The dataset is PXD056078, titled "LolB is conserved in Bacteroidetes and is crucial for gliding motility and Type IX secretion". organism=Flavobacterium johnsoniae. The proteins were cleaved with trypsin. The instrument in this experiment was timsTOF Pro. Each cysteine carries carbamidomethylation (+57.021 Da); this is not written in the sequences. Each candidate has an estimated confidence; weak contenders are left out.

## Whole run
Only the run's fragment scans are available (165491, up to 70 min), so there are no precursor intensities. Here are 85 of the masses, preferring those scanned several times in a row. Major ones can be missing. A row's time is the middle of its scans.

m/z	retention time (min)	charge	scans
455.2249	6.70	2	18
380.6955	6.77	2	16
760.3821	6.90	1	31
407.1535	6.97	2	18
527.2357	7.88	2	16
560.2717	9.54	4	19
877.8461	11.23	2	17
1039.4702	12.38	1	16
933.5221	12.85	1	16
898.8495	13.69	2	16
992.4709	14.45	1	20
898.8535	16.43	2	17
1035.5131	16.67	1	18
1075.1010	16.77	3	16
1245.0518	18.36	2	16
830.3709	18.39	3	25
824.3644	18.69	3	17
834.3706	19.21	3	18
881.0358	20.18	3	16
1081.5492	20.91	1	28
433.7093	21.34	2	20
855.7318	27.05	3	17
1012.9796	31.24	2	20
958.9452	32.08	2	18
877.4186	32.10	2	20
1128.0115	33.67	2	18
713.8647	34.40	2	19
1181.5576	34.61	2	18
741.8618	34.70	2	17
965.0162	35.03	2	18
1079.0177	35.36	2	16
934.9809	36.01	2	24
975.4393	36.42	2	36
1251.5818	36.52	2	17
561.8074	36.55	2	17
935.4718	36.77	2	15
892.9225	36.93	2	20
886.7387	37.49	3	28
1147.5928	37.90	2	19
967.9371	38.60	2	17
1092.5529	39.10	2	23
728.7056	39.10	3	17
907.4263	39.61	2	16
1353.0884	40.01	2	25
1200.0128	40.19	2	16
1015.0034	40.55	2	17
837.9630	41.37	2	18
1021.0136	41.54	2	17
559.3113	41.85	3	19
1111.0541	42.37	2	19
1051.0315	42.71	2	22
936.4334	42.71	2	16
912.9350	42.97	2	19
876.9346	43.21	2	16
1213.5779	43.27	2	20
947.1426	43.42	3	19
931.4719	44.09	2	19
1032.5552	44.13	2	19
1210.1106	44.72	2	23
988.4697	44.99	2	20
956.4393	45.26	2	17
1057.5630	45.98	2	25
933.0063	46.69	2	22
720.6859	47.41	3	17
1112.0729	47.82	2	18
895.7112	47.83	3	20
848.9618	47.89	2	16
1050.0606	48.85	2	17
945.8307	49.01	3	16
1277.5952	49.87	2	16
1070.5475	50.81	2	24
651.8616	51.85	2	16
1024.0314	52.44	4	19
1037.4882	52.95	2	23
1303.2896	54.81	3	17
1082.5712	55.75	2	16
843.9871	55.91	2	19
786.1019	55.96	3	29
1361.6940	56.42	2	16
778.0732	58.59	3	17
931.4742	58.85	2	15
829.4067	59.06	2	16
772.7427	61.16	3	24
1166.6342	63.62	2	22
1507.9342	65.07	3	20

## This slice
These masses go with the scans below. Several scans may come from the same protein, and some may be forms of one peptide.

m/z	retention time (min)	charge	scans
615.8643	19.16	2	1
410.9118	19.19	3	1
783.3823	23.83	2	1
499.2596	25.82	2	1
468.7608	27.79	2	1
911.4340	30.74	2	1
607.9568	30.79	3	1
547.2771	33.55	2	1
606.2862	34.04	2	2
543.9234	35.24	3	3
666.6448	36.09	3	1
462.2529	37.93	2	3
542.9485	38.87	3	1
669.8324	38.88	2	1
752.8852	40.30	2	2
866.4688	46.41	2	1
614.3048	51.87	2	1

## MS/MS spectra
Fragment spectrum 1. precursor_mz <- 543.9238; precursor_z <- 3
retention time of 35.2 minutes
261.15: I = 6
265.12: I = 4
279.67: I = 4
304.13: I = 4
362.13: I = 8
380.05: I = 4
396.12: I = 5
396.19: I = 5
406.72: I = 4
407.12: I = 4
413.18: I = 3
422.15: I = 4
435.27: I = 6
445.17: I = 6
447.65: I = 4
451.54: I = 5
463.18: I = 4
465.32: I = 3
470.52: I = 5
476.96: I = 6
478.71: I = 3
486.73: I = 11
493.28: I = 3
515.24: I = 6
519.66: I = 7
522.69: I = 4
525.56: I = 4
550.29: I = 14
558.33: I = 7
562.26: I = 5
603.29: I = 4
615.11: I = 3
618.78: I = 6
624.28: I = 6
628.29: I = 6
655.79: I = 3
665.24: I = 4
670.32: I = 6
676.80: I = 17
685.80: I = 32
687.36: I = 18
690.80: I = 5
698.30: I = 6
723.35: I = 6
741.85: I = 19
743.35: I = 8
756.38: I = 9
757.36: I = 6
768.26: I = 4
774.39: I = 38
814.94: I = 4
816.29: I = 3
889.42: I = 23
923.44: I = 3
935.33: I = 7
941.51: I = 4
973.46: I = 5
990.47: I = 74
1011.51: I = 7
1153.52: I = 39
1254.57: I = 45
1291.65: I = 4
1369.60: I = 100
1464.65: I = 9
Peaks accounted for:
b2 261.15
y3 435.27
y8-H2O^2 486.73
y4 550.29
y10-H2O^2 618.78
y5 687.36
y12^2 741.85
y6-H2O 756.38
y6-NH3 757.36
y6 774.39
y7 889.42
y8 990.47
y9 1153.52
y10 1254.57
y11 1369.60
y12-H2O 1464.65
Best match: FIDTYTDSHDIFR (99%)
Protein: Acyl carrier protein phosphodiesterase (SAMN05444388_11429, A0A1M5UK53)

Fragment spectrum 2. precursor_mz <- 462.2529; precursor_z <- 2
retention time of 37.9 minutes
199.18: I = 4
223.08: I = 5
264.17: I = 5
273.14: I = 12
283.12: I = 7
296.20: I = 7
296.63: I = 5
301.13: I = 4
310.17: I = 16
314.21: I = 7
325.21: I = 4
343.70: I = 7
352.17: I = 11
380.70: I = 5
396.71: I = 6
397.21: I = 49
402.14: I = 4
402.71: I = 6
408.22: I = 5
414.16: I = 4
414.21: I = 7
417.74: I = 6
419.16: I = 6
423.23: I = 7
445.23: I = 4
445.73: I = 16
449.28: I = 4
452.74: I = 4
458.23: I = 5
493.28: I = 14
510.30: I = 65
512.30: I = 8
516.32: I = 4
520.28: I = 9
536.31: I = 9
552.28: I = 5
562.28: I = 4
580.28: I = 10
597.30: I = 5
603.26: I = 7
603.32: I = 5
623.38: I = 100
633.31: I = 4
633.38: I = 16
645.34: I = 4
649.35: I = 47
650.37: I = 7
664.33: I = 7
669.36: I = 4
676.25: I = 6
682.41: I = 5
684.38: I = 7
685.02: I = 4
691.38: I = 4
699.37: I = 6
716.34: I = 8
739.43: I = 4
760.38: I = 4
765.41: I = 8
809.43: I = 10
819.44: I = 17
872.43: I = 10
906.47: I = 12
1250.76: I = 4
Peaks accounted for:
a2 273.14
b2-H2O 283.12
internal LLS-H2O 296.20
b2 301.13
y2 310.17
internal LLS 314.21
y6-NH3^2 396.71
y3 397.21
b3 414.21
y4 510.30
b5-NH3 597.30
y5 623.38
b6-NH3 760.38
Best match: NWLLSYK (95%)
Protein: Acyl carrier protein phosphodiesterase (SAMN05444388_11429, A0A1M5UK53)

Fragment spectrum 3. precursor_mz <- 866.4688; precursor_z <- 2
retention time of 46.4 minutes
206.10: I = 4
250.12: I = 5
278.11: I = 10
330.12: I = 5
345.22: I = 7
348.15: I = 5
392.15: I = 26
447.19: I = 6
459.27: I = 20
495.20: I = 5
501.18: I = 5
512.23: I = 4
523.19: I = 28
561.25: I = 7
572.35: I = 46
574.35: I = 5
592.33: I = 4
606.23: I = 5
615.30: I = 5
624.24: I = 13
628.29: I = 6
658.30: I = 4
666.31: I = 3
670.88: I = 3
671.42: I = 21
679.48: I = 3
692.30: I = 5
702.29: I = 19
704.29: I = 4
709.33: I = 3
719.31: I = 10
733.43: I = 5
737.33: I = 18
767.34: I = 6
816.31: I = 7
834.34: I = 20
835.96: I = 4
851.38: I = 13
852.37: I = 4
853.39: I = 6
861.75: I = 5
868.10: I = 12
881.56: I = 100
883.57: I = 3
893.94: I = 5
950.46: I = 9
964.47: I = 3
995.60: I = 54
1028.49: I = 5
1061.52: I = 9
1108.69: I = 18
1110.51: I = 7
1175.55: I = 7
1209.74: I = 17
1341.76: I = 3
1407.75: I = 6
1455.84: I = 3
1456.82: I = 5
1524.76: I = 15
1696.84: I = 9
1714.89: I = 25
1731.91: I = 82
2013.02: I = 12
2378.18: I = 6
Peaks accounted for:
a2 250.12
b2 278.11
y3 345.22
b3 392.15
y4 459.27
a4 495.20
b4 523.19
y5 572.35
b5-H2O 606.23
b5 624.24
y12^2 670.88
y6 671.42
b6-H2O 719.31
b6 737.33
b7-NH3 834.34
b7 851.38
y8 881.56
y9 995.60
b9 1061.52
y10 1108.69
y11 1209.74
precursor 1731.91
Best match: YNNMTLNPLVINVAR (99%)
Protein: GH3 auxin-responsive promoter (BKM63_09560, A0A1J7BTH4)

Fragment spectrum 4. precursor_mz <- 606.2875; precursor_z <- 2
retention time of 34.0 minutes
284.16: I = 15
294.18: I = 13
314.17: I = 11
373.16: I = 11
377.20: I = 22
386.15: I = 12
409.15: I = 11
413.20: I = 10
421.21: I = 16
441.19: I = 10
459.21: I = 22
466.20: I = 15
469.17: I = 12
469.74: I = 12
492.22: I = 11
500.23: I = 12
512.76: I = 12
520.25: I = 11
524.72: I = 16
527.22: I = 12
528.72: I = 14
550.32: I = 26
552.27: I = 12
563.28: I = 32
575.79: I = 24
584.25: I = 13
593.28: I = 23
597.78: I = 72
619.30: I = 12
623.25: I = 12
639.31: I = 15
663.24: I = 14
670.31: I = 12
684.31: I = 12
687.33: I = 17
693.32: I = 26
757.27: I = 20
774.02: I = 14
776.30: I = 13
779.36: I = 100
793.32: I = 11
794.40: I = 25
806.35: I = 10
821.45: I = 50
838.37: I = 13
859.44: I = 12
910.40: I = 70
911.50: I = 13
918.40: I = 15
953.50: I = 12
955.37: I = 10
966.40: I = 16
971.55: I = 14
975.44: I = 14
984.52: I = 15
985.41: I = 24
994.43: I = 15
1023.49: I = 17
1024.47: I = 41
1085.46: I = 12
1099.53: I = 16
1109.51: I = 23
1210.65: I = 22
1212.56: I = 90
Peaks accounted for:
b3-H2O 284.16
y3 377.20
b5 520.25
y4 563.28
precursor-NH3^2 597.78
y6 779.36
y7 910.40
y8 1023.49
Best match: TSLMSEWETK (99%)
Protein: GH3 auxin-responsive promoter (BKM63_09560, A0A1J7BTH4)

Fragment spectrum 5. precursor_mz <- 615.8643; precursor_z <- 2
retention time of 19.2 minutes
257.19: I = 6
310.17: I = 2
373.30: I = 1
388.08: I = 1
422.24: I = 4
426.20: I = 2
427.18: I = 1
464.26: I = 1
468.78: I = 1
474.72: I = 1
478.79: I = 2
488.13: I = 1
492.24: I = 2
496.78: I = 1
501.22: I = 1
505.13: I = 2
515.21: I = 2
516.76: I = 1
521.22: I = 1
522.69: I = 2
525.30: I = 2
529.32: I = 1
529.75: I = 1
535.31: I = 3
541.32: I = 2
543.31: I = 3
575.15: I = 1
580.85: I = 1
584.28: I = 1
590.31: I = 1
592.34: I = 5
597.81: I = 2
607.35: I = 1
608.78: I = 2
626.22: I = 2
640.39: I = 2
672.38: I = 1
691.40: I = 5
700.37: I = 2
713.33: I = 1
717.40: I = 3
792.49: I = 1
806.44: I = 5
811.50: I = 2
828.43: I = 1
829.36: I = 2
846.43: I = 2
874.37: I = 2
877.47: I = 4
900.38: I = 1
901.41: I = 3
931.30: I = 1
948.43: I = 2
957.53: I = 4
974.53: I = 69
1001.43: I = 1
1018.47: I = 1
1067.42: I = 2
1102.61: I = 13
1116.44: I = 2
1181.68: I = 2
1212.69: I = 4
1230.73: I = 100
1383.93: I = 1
Peaks accounted for:
b2 257.19
y3 422.24
b9^2 478.79
y4 535.31
y10-NH3^2 543.31
y5 592.34
precursor-NH3^2 607.35
y6 691.40
y7 806.44
y8 877.47
y9 974.53
y10 1102.61
Best match: KKPADVGLFQK (99%)
Protein: GH3 auxin-responsive promoter (BKM63_09560, A0A1J7BTH4)

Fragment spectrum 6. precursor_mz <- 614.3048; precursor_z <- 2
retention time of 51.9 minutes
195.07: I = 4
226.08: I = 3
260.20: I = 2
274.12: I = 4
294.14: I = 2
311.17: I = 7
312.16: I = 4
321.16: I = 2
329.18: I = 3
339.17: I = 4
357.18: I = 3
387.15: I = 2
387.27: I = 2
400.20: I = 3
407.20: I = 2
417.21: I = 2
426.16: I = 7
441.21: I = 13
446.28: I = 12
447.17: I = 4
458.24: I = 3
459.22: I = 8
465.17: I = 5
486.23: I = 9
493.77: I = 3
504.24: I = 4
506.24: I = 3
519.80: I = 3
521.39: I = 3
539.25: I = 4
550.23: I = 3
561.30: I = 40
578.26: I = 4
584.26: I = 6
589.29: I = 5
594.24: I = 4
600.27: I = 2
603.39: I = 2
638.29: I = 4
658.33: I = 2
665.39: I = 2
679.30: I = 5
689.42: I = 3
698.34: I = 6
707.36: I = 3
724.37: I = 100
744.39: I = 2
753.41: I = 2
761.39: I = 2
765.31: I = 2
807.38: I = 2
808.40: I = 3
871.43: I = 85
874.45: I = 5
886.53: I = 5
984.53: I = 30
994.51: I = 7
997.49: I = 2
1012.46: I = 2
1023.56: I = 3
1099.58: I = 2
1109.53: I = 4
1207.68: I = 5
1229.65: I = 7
Peaks accounted for:
b2-H2O 226.08
y2 260.20
a3 329.18
b3-H2O 339.17
b3 357.18
internal FYD 426.16
y3 446.28
internal YDW 465.17
b4-H2O 486.23
b4 504.24
internal LFYD 539.25
y4 561.30
internal YDWL 578.26
y5 724.37
b6-NH3 765.31
y6 871.43
y7 984.53
Best match: ENLFYDWLK (99%)
Protein: GH3 auxin-responsive promoter (BKM63_09560, A0A1J7BTH4)

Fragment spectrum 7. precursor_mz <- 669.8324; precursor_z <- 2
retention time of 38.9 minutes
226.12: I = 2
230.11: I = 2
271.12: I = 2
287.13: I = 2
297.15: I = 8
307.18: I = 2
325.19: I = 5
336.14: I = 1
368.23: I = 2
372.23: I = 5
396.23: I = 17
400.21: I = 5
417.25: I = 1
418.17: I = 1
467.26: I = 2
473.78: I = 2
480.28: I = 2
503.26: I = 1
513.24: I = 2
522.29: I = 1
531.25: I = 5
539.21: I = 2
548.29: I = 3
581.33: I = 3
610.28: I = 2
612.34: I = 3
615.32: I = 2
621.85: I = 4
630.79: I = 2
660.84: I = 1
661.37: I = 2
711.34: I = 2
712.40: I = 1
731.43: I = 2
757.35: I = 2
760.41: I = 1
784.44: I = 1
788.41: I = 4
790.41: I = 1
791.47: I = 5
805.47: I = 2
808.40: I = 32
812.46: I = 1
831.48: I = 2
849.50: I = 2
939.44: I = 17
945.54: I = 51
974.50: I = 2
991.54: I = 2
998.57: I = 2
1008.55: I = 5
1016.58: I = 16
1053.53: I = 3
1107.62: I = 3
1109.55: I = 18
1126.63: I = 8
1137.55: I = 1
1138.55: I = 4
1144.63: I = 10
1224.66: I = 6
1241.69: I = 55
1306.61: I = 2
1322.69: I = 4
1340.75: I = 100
Peaks accounted for:
b2 230.11
b3 287.13
b4 400.21
y3 417.25
a5 503.26
b5-H2O 513.24
b5 531.25
y4 548.29
y5 711.34
y6-H2O 790.41
y6 808.40
y7 939.44
y9 1109.55
Best match: TQGLMPYMIER (99%)
Protein: Acyl carrier protein phosphodiesterase (SAMN05444388_11429, A0A1M5UK53)

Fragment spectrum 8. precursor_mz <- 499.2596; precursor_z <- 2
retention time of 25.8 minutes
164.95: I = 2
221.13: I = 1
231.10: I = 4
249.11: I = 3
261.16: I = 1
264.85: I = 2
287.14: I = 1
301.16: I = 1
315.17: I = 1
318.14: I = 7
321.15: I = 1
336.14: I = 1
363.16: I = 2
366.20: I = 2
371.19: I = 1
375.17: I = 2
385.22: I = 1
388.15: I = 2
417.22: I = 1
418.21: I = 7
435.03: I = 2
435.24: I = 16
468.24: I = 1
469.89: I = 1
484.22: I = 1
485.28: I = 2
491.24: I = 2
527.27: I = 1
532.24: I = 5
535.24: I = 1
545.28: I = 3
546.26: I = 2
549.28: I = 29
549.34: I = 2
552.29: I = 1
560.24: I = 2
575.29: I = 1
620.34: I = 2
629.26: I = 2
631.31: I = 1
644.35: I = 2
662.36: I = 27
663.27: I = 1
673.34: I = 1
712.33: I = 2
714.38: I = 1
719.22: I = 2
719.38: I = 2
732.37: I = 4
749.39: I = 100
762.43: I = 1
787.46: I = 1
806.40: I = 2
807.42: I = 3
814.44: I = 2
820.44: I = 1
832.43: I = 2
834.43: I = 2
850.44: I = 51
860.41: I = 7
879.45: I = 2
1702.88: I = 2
Peaks accounted for:
a2 221.13
internal SLN 315.17
b3-H2O 318.14
y2-NH3 321.15
y6-H2O^2 366.20
internal NPY 375.17
y3-H2O 417.22
y3-NH3 418.21
y3 435.24
b5-H2O 545.28
b5-NH3 546.26
y4 549.28
y5 662.36
y6-NH3 732.37
y6 749.39
y7-H2O 832.43
y7 850.44
Best match: FTSLNPYR (99%)
Protein: GH3 auxin-responsive promoter (BKM63_09560, A0A1J7BTH4)

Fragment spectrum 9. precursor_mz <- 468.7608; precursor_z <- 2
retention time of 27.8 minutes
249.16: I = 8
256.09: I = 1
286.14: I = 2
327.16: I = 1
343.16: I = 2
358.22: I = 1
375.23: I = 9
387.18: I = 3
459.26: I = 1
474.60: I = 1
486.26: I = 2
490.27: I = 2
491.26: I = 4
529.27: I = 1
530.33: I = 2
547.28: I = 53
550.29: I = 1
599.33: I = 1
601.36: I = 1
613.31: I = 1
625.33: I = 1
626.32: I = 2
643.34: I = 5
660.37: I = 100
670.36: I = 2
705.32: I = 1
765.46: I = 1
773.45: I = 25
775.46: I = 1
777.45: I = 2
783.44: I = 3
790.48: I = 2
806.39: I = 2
Peaks accounted for:
a2 249.16
y3 375.23
internal IGDT 387.18
y4 490.27
y5-H2O 529.27
y5 547.28
y6-NH3 643.34
y6 660.37
y7 773.45
Best match: YLIGDTVR (99%)
Protein: GH3 auxin-responsive promoter (BKM63_09560, A0A1J7BTH4)

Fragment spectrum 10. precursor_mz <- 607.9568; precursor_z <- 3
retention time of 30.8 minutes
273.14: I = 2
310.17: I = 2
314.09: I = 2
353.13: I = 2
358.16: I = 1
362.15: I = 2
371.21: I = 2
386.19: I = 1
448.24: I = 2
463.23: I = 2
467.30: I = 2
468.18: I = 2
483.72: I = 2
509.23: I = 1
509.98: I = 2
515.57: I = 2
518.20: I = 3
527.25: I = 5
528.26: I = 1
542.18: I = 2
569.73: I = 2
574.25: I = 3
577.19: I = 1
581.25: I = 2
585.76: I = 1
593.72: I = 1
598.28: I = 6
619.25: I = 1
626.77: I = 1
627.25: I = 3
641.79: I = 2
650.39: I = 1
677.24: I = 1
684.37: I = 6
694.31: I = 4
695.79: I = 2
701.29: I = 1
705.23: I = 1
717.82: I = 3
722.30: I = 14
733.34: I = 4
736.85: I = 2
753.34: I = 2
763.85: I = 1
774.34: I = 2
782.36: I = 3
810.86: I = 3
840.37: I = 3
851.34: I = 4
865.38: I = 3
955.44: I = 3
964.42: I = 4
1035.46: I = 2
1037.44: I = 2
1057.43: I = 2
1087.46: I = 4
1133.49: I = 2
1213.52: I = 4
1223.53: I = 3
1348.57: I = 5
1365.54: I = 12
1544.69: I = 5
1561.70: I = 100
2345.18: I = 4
Peaks accounted for:
y2 310.17
y5-NH3^2 353.13
internal LED 358.16
y8-H2O^2 509.23
internal PVSNE 527.25
y5 722.30
y6 851.34
y7 964.42
y8 1035.46
y11-NH3 1348.57
y13-NH3 1544.69
y13 1561.70
Best match: FIPVSNEALEDCHYK (90%)
Protein: GH3 auxin-responsive promoter (BKM63_09560, A0A1J7BTH4)

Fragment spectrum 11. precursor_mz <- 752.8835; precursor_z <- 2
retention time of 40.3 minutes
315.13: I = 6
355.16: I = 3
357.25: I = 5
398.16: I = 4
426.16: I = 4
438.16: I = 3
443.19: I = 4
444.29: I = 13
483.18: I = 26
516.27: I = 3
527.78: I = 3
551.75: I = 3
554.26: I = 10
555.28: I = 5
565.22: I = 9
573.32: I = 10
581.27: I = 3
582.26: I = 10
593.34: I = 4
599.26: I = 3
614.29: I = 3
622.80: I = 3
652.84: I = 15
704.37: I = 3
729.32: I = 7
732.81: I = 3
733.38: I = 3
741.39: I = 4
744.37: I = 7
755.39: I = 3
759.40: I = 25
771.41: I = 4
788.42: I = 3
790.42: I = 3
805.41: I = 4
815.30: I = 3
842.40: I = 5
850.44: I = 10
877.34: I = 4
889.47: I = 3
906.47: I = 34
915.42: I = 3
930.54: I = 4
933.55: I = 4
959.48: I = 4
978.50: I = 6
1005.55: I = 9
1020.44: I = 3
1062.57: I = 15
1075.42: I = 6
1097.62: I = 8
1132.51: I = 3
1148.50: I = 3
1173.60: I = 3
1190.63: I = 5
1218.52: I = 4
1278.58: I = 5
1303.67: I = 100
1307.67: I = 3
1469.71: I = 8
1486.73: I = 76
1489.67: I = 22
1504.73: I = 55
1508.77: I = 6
Peaks accounted for:
b3 315.13
y3 357.25
b4-NH3 426.16
b4 443.19
y4 444.29
b5-NH3 483.18
y5 573.32
b6-H2O 581.27
b6-NH3 582.26
b7-NH3 729.32
y6-H2O 741.39
precursor-NH3^2 744.37
y6 759.40
y7 906.47
y8 1005.55
y9 1062.57
b10 1148.50
y10-NH3 1173.60
y10 1190.63
Best match: QGEQGVFWESPIK (90%)
Protein: GH3 auxin-responsive promoter (BKM63_09560, A0A1J7BTH4)

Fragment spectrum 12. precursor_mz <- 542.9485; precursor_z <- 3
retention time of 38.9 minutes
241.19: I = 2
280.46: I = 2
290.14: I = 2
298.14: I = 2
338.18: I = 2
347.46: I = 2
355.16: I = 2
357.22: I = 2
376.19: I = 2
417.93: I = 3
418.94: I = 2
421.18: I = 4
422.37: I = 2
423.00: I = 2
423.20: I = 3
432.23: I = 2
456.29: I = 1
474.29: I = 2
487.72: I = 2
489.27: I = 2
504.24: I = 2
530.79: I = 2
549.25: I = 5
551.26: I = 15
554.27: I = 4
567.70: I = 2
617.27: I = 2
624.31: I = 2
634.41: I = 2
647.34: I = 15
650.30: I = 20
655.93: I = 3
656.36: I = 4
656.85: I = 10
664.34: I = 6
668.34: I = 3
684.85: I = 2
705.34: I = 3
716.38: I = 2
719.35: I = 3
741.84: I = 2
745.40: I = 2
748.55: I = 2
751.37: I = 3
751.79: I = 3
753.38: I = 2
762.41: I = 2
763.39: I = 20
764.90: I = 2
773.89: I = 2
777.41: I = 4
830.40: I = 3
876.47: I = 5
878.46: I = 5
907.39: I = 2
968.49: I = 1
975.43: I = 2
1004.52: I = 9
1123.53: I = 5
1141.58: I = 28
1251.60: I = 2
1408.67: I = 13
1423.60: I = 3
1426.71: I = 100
Peaks accounted for:
b3-H2O 298.14
b4-H2O 355.16
b7^2 376.19
y3 421.18
b9^2 489.27
b10-H2O^2 530.79
y4 549.25
y11-H2O^2 647.34
y5 650.30
y12-NH3^2 705.34
b7 751.37
y6 763.39
y7 876.47
y8 1004.52
y9 1141.58
y12-H2O 1408.67
y12 1426.71
Best match: TVDGIHQILTQMDR (99%)
Protein: Acyl carrier protein phosphodiesterase (SAMN05444388_11429, A0A1M5UK53)

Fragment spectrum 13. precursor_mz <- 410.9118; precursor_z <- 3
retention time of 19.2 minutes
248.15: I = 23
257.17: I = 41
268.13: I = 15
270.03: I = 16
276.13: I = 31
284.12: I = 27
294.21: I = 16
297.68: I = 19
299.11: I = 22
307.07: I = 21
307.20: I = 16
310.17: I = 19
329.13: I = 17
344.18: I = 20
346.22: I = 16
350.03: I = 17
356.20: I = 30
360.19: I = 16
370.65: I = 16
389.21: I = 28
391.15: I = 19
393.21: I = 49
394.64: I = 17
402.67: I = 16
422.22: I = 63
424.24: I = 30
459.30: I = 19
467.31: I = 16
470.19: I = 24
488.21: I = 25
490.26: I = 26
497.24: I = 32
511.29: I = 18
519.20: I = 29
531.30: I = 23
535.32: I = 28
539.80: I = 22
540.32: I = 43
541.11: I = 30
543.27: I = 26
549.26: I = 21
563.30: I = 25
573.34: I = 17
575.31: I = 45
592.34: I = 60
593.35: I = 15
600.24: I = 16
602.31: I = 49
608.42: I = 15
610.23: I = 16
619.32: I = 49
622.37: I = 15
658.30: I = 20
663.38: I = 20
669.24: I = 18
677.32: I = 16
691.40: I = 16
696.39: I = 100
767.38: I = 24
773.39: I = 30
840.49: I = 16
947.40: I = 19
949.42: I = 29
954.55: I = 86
Same neutral mass as scan 5, in a different charge state and at about the same time. The peaks in common include scan 5's y4, y5 and y6.
Peaks accounted for:
y6^2 346.22
y4 535.32
b5 540.32
y5-NH3 575.31
y5 592.34
y6 691.40
b7 696.39
Best match: KKPADVGLFQK (85%)
Protein: GH3 auxin-responsive promoter (BKM63_09560, A0A1J7BTH4)

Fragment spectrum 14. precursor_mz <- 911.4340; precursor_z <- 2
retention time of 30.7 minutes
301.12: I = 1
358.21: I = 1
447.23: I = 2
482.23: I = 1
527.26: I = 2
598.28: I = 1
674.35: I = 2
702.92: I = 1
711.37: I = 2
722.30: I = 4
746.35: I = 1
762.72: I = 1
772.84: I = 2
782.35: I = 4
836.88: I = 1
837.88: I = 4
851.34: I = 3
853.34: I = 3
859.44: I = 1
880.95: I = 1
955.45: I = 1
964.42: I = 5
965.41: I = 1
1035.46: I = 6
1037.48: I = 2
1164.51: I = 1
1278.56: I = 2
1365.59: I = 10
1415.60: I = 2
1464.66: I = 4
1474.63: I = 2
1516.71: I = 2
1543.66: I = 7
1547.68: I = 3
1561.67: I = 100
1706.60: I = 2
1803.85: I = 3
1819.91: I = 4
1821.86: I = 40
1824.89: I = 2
The same neutral mass as scan 10, at another charge and at about the same time. The peaks in common include scan 10's y5, y6, y7, y8 and y13.
Peaks accounted for:
b3 358.21
y3 447.23
internal PVSNEA 598.28
y5 722.30
y13-NH3^2 772.84
y14^2 837.88
y6 851.34
y7 964.42
y8 1035.46
y9 1164.51
y10 1278.56
y11 1365.59
y12 1464.66
y13-H2O 1543.66
y13 1561.67
precursor 1821.86
Best match: FIPVSNEALEDCHYK (99%)
Protein: GH3 auxin-responsive promoter (BKM63_09560, A0A1J7BTH4)

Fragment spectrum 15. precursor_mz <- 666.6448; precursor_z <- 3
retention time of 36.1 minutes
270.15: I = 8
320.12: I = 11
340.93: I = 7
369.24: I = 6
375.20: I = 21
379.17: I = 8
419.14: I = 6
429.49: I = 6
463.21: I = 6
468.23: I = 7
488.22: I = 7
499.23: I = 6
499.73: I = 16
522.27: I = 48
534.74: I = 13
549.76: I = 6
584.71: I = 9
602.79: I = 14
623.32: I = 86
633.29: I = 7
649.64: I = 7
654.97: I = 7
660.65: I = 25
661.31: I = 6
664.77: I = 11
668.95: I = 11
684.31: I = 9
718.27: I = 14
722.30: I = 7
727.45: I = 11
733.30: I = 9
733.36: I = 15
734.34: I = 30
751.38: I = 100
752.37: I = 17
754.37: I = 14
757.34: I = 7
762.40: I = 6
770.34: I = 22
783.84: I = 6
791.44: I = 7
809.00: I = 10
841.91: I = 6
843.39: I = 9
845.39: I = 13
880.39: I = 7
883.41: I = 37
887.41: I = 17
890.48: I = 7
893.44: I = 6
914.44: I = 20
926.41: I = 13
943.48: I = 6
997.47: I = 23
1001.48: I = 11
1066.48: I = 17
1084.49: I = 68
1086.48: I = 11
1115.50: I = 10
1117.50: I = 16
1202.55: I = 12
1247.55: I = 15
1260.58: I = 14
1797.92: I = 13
Peaks accounted for:
y3 375.20
b8^2 499.23
y4 522.27
y9-NH3^2 549.76
y5 623.32
precursor-H2O^3 660.65
y6-H2O 733.36
y6-NH3 734.34
y6 751.38
b6 770.34
b7 883.41
y7 914.44
y15-H2O^2 926.41
b8 997.47
y8 1001.48
b9-H2O 1066.48
b9 1084.49
y9 1115.50
b10 1247.55
Best match: KYDFESINSYQTFAER (99%)
Protein: GH3 auxin-responsive promoter (BKM63_09560, A0A1J7BTH4)

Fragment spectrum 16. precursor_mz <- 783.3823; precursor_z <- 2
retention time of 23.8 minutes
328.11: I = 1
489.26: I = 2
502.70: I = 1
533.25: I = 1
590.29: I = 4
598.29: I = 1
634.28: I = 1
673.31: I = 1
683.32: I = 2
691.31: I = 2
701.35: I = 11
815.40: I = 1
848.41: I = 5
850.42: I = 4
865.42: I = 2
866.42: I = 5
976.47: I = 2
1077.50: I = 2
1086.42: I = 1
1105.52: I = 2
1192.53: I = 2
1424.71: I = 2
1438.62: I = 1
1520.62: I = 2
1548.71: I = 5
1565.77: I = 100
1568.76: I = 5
Peaks accounted for:
y4 489.26
b5 590.29
y6-H2O 683.32
y6 701.35
y7 848.41
b7 865.42
y8 976.47
b9 1077.50
y9 1105.52
b10 1192.53
precursor 1565.77
Best match: GKQFEQFPDDVQK (99%)
Protein: Acyl carrier protein phosphodiesterase (SAMN05444388_11429, A0A1M5UK53)

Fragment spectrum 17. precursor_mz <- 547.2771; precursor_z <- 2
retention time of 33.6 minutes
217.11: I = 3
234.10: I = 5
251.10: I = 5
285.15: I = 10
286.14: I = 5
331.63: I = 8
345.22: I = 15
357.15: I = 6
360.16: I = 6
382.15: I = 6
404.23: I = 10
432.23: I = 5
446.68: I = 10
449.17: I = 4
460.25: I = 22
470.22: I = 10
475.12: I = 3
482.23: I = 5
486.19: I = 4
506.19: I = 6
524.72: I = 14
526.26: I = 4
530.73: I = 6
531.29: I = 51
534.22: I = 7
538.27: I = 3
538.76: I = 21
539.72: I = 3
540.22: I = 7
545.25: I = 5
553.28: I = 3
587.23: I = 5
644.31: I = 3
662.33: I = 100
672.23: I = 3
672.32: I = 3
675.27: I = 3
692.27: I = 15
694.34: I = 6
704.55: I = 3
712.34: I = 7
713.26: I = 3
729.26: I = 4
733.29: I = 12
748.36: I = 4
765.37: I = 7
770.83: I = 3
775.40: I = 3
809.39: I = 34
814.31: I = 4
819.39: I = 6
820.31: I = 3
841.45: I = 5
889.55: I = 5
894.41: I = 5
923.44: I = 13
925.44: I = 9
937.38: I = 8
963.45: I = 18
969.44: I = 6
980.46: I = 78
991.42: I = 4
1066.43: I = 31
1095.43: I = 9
Peaks accounted for:
internal DGI 286.14
y3 345.22
a4 404.23
b4 432.23
y4 460.25
y5 531.29
precursor-H2O^2 538.27
precursor-NH3^2 538.76
b5-H2O 545.25
y6-H2O 644.31
y6 662.33
y7 809.39
y8 923.44
y9-NH3 963.45
y9 980.46
Best match: IGNFMADGIR (99%)
Protein: Acyl carrier protein phosphodiesterase (SAMN05444388_11429, A0A1M5UK53)

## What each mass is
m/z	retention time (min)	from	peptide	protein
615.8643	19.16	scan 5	KKPADVGLFQK	GH3 auxin-responsive promoter (A0A1J7BTH4)
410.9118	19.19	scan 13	KKPADVGLFQK	GH3 auxin-responsive promoter (A0A1J7BTH4)
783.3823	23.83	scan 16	GKQFEQFPDDVQK	Acyl carrier protein phosphodiesterase (A0A1M5UK53)
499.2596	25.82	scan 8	FTSLNPYR	GH3 auxin-responsive promoter (A0A1J7BTH4)
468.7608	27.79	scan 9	YLIGDTVR	GH3 auxin-responsive promoter (A0A1J7BTH4)
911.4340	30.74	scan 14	FIPVSNEALEDCHYK	GH3 auxin-responsive promoter (A0A1J7BTH4)
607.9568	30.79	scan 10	FIPVSNEALEDCHYK	GH3 auxin-responsive promoter (A0A1J7BTH4)
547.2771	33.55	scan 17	IGNFMADGIR	Acyl carrier protein phosphodiesterase (A0A1M5UK53)
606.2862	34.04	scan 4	TSLMSEWETK	GH3 auxin-responsive promoter (A0A1J7BTH4)
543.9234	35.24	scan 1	FIDTYTDSHDIFR	Acyl carrier protein phosphodiesterase (A0A1M5UK53)
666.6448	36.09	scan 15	KYDFESINSYQTFAER	GH3 auxin-responsive promoter (A0A1J7BTH4)
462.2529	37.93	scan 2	NWLLSYK	Acyl carrier protein phosphodiesterase (A0A1M5UK53)
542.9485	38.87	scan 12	TVDGIHQILTQMDR	Acyl carrier protein phosphodiesterase (A0A1M5UK53)
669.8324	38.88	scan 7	TQGLMPYMIER	Acyl carrier protein phosphodiesterase (A0A1M5UK53)
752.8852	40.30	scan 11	QGEQGVFWESPIK	GH3 auxin-responsive promoter (A0A1J7BTH4)
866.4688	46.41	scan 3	YNNMTLNPLVINVAR	GH3 auxin-responsive promoter (A0A1J7BTH4)
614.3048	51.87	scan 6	ENLFYDWLK	GH3 auxin-responsive promoter (A0A1J7BTH4)

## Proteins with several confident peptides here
- Scans 1, 2, 7, 12, 16 and 17: 6 peptides of Acyl carrier protein phosphodiesterase (SAMN05444388_11429, A0A1M5UK53). These scans cover residues 18-40, 47-59 and 119-150 of its 194 residues.
- Scans 3, 4, 5, 6, 8, 9, 10, 11, 13, 14 and 15: 9 peptides of GH3 auxin-responsive promoter (BKM63_09560, A0A1J7BTH4). These scans cover residues 51-66, 84-96, 111-125, 190-199, 345-360, 424-434 and 452-475 of its 507 residues.